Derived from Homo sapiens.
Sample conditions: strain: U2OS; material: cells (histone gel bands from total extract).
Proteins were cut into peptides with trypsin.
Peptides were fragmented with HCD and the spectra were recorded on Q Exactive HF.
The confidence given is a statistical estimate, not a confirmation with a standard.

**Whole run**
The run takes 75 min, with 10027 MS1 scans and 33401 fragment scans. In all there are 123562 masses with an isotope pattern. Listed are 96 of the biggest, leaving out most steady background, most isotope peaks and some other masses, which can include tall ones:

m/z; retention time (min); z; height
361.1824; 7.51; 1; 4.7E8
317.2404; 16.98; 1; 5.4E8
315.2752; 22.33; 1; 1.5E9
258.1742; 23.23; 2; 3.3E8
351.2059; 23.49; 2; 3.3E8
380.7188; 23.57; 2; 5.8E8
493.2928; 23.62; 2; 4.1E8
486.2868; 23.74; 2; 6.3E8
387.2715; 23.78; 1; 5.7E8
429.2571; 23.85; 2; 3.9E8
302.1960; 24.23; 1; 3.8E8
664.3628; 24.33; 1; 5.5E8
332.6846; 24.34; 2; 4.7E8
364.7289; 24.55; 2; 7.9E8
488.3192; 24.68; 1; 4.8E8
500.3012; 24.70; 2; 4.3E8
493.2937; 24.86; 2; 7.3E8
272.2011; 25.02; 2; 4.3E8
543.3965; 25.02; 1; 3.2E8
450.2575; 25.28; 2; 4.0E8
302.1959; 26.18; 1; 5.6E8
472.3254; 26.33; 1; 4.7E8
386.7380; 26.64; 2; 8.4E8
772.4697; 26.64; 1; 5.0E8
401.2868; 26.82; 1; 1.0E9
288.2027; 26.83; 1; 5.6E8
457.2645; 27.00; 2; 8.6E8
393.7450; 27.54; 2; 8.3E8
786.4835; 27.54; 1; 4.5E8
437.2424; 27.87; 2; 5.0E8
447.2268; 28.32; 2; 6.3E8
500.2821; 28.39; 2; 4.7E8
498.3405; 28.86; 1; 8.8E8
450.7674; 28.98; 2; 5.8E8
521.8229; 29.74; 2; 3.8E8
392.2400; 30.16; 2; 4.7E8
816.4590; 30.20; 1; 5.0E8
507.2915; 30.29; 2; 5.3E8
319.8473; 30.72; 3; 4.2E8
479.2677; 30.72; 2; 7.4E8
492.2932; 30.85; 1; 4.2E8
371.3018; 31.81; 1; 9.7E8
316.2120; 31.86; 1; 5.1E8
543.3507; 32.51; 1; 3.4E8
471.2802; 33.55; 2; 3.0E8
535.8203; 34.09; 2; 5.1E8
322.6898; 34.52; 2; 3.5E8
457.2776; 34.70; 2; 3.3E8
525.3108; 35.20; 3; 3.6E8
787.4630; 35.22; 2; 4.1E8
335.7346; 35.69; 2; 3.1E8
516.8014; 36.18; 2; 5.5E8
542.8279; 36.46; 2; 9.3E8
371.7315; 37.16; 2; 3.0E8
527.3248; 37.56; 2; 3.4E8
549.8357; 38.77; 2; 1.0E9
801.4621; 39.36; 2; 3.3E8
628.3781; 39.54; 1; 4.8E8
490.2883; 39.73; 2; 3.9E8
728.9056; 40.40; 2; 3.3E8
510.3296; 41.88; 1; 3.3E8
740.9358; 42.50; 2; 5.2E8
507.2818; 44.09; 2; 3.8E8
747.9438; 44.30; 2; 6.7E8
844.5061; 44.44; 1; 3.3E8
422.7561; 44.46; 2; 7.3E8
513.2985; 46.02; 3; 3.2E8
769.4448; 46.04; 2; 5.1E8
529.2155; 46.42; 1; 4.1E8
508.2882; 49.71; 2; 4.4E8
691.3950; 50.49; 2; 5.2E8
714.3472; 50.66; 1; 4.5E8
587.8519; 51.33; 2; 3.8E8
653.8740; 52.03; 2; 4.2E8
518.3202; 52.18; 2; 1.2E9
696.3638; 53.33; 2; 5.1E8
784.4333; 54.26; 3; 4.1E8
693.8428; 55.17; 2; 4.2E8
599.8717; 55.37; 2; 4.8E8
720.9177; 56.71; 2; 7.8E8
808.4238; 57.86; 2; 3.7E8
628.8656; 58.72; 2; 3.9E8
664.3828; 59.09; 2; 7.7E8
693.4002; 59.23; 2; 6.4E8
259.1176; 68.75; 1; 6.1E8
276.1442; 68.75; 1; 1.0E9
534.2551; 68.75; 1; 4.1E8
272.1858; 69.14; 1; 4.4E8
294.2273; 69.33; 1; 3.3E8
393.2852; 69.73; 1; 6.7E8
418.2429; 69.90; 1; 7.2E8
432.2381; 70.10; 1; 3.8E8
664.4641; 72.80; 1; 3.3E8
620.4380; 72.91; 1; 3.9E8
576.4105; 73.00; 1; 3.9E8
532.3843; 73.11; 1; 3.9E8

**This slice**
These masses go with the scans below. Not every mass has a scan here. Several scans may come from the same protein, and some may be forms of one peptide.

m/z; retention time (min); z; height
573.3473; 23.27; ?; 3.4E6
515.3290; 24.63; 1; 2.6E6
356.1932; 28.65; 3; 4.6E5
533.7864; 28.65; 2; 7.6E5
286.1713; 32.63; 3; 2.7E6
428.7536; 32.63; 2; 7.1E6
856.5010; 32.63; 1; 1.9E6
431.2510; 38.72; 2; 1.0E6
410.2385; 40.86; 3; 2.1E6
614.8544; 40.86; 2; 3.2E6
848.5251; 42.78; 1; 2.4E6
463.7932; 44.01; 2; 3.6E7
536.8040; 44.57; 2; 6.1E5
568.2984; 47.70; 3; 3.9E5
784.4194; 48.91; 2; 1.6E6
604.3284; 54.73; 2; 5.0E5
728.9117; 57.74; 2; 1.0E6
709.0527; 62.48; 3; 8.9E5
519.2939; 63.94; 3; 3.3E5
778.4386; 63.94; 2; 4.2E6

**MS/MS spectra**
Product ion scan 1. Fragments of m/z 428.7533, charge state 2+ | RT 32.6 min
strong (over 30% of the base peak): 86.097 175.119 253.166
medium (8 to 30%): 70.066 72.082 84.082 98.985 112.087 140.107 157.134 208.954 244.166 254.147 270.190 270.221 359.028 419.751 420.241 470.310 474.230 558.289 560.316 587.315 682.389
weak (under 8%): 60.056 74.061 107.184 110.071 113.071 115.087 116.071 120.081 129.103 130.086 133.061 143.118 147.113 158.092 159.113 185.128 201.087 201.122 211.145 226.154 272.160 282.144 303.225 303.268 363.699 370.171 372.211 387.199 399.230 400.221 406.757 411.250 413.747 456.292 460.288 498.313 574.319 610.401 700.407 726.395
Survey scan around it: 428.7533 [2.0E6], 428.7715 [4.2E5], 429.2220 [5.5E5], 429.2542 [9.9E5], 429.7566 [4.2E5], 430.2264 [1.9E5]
Fragment assignments: 175.119 y1; 387.199 y3; 474.230 y4; 587.315 y5; 372.211 y6^2+; 270.190 b2; 470.310 b4; 682.389 b6; 158.092 y1-17; 370.171 y3-17; 726.395 y6-17; 363.699 y6-17^2+; 253.166 b2-17; 419.751 precursor-18^2+; 420.241 precursor-17^2+; 201.122 int. IS; 70.066 imm P; 86.097 imm L/I; 112.087 imm R-17
Candidates: {"LRISPDR": "confident, 98%"}
From: Macrophage migration inhibitory factor (MIF, P14174)

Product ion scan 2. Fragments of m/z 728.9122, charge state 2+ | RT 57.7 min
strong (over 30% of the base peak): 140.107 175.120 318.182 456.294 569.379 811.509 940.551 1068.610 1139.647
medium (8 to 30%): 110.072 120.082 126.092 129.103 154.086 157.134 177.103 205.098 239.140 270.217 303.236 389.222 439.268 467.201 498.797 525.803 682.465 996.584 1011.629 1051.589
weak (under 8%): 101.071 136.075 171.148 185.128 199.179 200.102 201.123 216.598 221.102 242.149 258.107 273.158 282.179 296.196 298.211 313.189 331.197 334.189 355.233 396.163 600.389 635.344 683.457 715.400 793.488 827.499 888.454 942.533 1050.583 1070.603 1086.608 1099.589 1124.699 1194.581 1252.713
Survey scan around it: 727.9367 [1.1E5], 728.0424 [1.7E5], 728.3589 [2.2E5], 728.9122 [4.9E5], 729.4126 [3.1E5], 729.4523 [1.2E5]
Fragment assignments: 175.120 y1; 456.294 y3; 569.379 y4; 682.465 y5; 811.509 y6; 940.551 y7; 1068.610 y8; 1139.647 y9; 205.098 b2; 318.182 b3; 389.222 b4; 888.454 b8; 439.268 y3-17; 1051.589 y8-17; 525.803 y8-18^2+; 177.103 a2; 157.134 int. LA-28; 185.128 int. LA; 200.102 int. AQ; 258.107 int. QE; 313.189 int. LAQ; 101.071 imm Q; 120.082 imm F
Candidates: {"GFLAQEELLPK[Propionyl]R": "probable, 90%"}
From: Merlin (NF2, P35240)

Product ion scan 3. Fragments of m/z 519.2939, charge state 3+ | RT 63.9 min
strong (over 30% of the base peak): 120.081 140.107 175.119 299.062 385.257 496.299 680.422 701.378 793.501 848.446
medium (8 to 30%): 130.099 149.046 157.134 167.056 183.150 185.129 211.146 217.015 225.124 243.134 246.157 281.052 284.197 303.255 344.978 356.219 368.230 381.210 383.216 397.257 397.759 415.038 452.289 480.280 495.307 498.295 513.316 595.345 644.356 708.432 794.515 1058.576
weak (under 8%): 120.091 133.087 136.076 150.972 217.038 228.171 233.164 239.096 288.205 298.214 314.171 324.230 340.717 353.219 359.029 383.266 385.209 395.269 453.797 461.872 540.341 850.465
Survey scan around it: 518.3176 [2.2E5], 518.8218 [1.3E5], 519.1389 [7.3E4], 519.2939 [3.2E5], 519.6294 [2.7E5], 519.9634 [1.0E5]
Fragment assignments: 175.119 y1; 288.205 y2; 385.257 y3; 513.316 y4; 644.356 y5; 701.378 y6; 848.446 y7; 1058.576 y9; 185.129 b2; 284.197 b3; 383.266 b4; 498.295 b5; 595.345 b6; 708.432 b7; 368.230 y3-17; 495.307 y4-18; 314.171 y5-17^2+; 480.280 b5-18; 157.134 a2; 183.150 int. PL-28; 211.146 int. PL; 385.209 int. AVVD; 120.081 imm F
Candidates: {"LAVVDPLFGMQPIR": "confident, 99%"}
From: Asparagine synthetase [glutamine-hydrolyzing] (ASNS, P08243)

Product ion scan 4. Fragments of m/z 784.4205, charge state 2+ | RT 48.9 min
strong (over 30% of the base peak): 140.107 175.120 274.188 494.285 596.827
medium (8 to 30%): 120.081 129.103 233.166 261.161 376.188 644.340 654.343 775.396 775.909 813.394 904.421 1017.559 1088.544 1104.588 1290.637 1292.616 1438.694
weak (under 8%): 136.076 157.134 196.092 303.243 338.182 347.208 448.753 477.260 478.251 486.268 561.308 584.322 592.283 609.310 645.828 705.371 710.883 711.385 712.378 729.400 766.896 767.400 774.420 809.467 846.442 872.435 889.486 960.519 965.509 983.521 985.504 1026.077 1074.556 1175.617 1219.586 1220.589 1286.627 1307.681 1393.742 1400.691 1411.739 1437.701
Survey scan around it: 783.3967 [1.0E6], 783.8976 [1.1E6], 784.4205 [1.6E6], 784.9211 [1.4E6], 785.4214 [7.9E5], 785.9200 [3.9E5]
Fragment assignments: 175.120 y1; 494.285 y3; 609.310 y4; 561.308 y9^2+; 596.827 y10^2+; 1307.681 y11; 654.343 y11^2+; 710.883 y12^2+; 261.161 b2; 376.188 b3; 846.442 b8; 1074.556 b10; 477.260 y3-17; 592.283 y4-17; 705.371 y5-17; 889.486 y6-17; 1017.559 y8-17; 1104.588 y9-17; 1175.617 y10-17; 1290.637 y11-17; 645.828 y11-17^2+; 1220.589 b11-17; 233.166 a2; 775.909 precursor-17^2+; 120.081 imm F; 136.076 imm Y; 711.385 y12^2+ isotope
Candidates: {"FLDASGAK[Propionyl]LDYRR": "probable, 90%"}
From: eIF5-mimic protein 2 (BZW1, Q7L1Q6)

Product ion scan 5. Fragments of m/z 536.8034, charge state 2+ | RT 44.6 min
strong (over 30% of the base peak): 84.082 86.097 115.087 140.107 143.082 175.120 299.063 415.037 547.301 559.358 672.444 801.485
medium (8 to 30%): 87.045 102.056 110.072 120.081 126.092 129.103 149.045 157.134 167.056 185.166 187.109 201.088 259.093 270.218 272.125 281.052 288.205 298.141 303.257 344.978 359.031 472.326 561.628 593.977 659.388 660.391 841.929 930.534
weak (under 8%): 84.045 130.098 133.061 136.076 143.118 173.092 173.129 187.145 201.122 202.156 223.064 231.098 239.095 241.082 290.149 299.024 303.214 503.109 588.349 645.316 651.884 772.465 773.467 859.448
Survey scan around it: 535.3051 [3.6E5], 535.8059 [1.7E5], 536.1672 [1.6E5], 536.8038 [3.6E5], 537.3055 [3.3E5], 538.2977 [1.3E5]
Fragment assignments: 175.120 y1; 288.205 y2; 472.326 y3; 559.358 y4; 672.444 y5; 801.485 y6; 930.534 y7; 143.082 b2; 272.125 b3; 115.087 a2; 84.045 imm E-18; 86.097 imm L/I; 102.056 imm E
Candidates: {"AAEELSK[Propionyl]LR": "probable, 90%"}
From: Programmed cell death 6-interacting protein (PDCD6IP, Q8WUM4)

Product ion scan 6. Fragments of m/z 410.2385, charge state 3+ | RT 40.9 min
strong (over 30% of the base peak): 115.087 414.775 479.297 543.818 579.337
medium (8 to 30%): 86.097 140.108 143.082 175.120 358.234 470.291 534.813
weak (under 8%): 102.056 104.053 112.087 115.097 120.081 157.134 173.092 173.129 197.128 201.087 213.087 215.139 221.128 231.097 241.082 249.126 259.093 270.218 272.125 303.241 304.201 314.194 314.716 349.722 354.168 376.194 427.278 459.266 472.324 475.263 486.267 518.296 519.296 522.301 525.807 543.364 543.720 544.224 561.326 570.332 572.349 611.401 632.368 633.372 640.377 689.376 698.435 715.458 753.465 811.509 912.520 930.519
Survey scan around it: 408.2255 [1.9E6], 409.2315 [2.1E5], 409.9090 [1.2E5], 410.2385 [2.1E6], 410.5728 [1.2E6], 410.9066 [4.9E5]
Relative to scan 5, the neutral mass is about 156.10 Da heavier. Shared peaks include scan 5's b2, b3 and y1. Moved by the same mass: scan 5's y4 to 715.458 (y5 here).
Fragment assignments: 175.120 y1; 314.716 y4^2+; 715.458 y5; 358.234 y5^2+; 414.775 y6^2+; 479.297 y7^2+; 543.818 y8^2+; 579.337 y9^2+; 143.082 b2; 272.125 b3; 314.194 y2-17; 427.278 y3-17; 611.401 y4-17; 698.435 y5-17; 349.722 y5-17^2+; 470.291 y7-18^2+; 534.813 y8-18^2+; 570.332 y9-18^2+; 115.087 a2; 173.092 int. AE-28; 201.087 int. AE; 231.097 int. EE-28; 241.082 int. EE-18; 259.093 int. EE; 86.097 imm L/I; 102.056 imm E; 112.087 imm R-17
Candidates: {"AAEELSK[Propionyl]LRR": "probable, 90%"}
From: Programmed cell death 6-interacting protein (PDCD6IP, Q8WUM4)

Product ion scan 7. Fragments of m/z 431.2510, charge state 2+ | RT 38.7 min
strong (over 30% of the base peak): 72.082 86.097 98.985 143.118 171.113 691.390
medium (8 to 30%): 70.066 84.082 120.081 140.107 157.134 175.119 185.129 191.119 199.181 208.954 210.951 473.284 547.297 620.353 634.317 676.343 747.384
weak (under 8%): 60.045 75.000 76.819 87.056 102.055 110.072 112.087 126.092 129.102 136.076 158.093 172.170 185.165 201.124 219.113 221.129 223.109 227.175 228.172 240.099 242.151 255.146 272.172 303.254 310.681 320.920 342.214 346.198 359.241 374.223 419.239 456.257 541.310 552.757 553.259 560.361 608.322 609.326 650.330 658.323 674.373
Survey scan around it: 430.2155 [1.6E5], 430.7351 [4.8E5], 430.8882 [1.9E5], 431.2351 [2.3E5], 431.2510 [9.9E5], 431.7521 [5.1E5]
Fragment assignments: 175.119 y1; 359.241 y2; 473.284 y3; 620.353 y4; 310.681 y4^2+; 691.390 y5; 346.198 y5^2+; 171.113 b2; 242.151 b3; 158.093 y1-17; 342.214 y2-17; 456.257 y3-17; 143.118 a2; 191.119 int. AF-28; 219.113 int. AF; 72.082 imm V; 87.056 imm N; 112.087 imm R-17; 120.081 imm F
Candidates: {"AVAFNK[Propionyl]R": "probable, 90%"}
From: 5-hydroxymethyl-dUMP N-hydrolase (DNPH1, O43598)

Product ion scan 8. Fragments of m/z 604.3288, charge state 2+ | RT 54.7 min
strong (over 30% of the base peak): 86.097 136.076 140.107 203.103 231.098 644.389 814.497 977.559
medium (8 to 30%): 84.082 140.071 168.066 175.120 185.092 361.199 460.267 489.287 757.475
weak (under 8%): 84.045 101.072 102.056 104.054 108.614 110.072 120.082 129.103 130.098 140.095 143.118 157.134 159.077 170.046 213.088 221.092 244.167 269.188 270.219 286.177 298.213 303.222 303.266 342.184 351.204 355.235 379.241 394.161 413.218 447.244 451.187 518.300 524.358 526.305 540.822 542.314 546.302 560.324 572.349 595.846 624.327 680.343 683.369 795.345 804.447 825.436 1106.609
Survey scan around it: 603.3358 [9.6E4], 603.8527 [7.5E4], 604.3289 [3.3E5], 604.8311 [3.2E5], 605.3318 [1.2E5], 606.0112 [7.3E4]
Fragment assignments: 175.120 y1; 361.199 y2; 460.267 y3; 644.389 y4; 757.475 y5; 379.241 y5^2+; 814.497 y6; 977.559 y7; 489.287 y7^2+; 1106.609 y8; 231.098 b2; 394.161 b3; 451.187 b4; 213.088 b2-18; 203.103 a2; 221.092 int. YG; 270.219 int. LK[Propionyl]-28; 298.213 int. LK[Propionyl]; 355.235 int. GLK[Propionyl]; 518.300 int. YGLK[Propionyl]; 84.045 imm E-18; 86.097 imm L/I; 102.056 imm E; 136.076 imm Y
Candidates: {"TEYGLK[Propionyl]VWR": "probable, 90%"}
From: Large ribosomal subunit protein uL3m (MRPL3, P09001)

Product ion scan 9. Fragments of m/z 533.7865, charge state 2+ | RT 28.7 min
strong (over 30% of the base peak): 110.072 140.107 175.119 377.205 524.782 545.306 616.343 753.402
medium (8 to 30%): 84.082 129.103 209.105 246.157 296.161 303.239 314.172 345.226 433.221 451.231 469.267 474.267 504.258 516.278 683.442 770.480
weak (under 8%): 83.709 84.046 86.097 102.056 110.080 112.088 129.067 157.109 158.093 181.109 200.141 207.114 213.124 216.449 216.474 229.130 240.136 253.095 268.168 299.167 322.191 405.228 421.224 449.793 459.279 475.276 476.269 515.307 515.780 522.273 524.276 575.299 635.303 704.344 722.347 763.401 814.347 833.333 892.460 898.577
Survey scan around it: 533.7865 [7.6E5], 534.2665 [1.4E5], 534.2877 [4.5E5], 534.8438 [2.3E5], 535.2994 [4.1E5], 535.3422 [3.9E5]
Fragment assignments: 175.119 y1; 246.157 y2; 345.226 y3; 474.267 y4; 545.306 y5; 616.343 y6; 753.402 y7; 377.205 y7^2+; 469.267 y8^2+; 314.172 b2; 451.231 b3; 522.273 b4; 722.347 b6; 892.460 b8; 157.109 y1-18; 158.093 y1-17; 229.130 y2-17; 296.161 b2-18; 433.221 b3-18; 504.258 b4-18; 575.299 b5-18; 704.344 b6-18; 102.056 a1; 524.782 precursor-18^2+; 181.109 int. HA-28; 209.105 int. HA; 322.191 int. K[Propionyl]H; 84.046 imm E-18; 110.072 imm H; 112.088 imm R-17
Candidates: {"EK[Propionyl]HAAEVAR": "probable, 90%"}
From: Nestin (NES, P48681)

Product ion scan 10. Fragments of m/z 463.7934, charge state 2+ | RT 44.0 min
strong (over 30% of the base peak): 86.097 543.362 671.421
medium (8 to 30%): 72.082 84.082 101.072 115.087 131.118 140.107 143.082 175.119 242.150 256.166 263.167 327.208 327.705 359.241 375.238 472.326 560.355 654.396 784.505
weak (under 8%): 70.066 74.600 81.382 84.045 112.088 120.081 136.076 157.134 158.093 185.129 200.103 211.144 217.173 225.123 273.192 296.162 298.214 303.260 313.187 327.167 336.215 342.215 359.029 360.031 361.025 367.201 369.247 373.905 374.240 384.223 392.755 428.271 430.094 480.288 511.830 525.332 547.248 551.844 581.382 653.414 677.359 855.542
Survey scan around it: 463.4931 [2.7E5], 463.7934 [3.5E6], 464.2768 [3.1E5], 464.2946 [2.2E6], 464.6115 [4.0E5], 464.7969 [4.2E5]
Fragment assignments: 175.119 y1; 359.241 y2; 472.326 y3; 543.362 y4; 671.421 y5; 336.215 y5^2+; 784.505 y6; 392.755 y6^2+; 855.542 y7; 428.271 y7^2+; 143.082 b2; 256.166 b3; 384.223 b4; 158.093 y1-17; 342.215 y2-17; 654.396 y5-17; 327.705 y5-17^2+; 367.201 b4-17; 115.087 a2; 157.134 int. AL-28; 185.129 int. AL; 200.103 int. QA; 242.150 int. LQ; 298.214 int. LK[Propionyl]; 313.187 int. ALQ; 84.045 imm Q-17; 86.097 imm L/I; 101.072 imm Q; 112.088 imm R-17
Candidates: {"AALQALK[Propionyl]R": "probable, 90%"}
From: Charged multivesicular body protein 4b (CHMP4B, Q9H444) (or a close relative)

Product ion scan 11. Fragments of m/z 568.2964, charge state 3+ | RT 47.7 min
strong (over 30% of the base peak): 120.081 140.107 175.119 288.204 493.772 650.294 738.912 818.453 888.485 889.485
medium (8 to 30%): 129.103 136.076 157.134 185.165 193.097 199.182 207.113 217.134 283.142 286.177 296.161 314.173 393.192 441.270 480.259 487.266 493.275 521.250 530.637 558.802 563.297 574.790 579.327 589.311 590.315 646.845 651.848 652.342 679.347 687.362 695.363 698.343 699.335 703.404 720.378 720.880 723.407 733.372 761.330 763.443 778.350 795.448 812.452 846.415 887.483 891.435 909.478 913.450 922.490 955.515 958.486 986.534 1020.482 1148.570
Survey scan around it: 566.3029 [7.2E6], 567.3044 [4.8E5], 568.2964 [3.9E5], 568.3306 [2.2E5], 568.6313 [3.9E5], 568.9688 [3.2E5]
Fragment assignments: 175.119 y1; 393.192 y3; 521.250 y4; 650.294 y5; 778.350 y6; 891.435 y7; 1020.482 y8; 1148.570 y9; 574.790 y9^2+; 695.363 y11^2+; 314.173 b2; 812.452 b6; 761.330 y6-17; 296.161 b2-18; 646.845 b10-18^2+; 157.134 a1; 286.177 a2
Candidates: {"K[Propionyl]ELQKELQEQMSR": "likely, 75%", "[Propionyl]-KELQKELQEQMSR": "unlikely, 5%"}
Positional isomers that this scan does not fully resolve.
From: eIF5-mimic protein 2 (BZW1, Q7L1Q6)

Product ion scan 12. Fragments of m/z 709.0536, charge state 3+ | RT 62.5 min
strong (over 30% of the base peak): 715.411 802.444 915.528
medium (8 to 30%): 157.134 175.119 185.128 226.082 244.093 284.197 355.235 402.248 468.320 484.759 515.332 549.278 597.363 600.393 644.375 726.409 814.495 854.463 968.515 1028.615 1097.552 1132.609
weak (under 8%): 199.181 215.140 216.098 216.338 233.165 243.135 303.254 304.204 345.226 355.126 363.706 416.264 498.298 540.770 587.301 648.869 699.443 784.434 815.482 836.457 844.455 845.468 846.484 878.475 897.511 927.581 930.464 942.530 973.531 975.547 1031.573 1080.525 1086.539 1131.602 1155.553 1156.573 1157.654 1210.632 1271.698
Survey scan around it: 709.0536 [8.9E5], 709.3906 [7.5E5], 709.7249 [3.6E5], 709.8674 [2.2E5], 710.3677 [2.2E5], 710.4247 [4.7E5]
Fragment assignments: 175.119 y1; 345.226 y3; 402.248 y4; 515.332 y5; 644.375 y6; 715.411 y7; 802.444 y8; 915.528 y9; 1028.615 y10; 1157.654 y11; 1271.698 y12; 284.197 b2; 355.235 b3; 468.320 b4; 597.363 b5; 726.409 b6; 363.706 b6^2+; 854.463 b7; 968.515 b8; 484.759 b8^2+; 1097.552 b9; 549.278 b9^2+; 1210.632 b10; 784.434 y8-18; 897.511 y9-18; 836.457 b7-18; 1080.525 b9-17; 540.770 b9-17^2+; 157.134 int. AL-28; 185.128 int. AL; 215.140 int. LE-28; 216.098 int. NE-28; 226.082 int. NE-18; 243.135 int. LE; 244.093 int. NE
Candidates: {"VK[Propionyl]ALEEQNELLSAELGGLR": "likely, 65%"}
From: Nestin (NES, P48681), if the peptide is right

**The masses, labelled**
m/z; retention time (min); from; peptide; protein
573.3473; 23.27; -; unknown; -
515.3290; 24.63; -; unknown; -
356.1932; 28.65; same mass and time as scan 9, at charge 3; EK[Propionyl]HAAEVAR; NES
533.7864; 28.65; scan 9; EK[Propionyl]HAAEVAR; NES
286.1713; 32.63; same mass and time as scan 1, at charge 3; LRISPDR; MIF
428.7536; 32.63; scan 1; LRISPDR; MIF
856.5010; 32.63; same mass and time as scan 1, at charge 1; LRISPDR; MIF
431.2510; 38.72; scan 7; AVAFNK[Propionyl]R; DNPH1
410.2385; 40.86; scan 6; AAEELSK[Propionyl]LRR; PDCD6IP
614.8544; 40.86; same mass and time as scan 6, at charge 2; AAEELSK[Propionyl]LRR; PDCD6IP
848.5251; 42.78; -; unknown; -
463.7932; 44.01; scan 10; AALQALK[Propionyl]R; CHMP4B (or a close relative)
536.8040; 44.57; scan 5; AAEELSK[Propionyl]LR; PDCD6IP
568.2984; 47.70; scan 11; K[Propionyl]ELQKELQEQMSR (site uncertain); BZW1
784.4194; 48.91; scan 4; FLDASGAK[Propionyl]LDYRR; BZW1
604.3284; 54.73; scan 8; TEYGLK[Propionyl]VWR; MRPL3
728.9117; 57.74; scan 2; GFLAQEELLPK[Propionyl]R; NF2
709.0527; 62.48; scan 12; VK[Propionyl]ALEEQNELLSAELGGLR (uncertain); NES, if the peptide is right
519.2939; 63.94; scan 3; LAVVDPLFGMQPIR; ASNS
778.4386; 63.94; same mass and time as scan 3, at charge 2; LAVVDPLFGMQPIR; ASNS

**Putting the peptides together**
- Scans 4 and 11: 2 peptides of eIF5-mimic protein 2 (BZW1, Q7L1Q6). These scans cover residues 53-65 and 255-267 of its 419 residues.
- Scans 5 and 6: 2 peptides of Programmed cell death 6-interacting protein (PDCD6IP, Q8WUM4). These scans cover residues 42-51 of its 868 residues.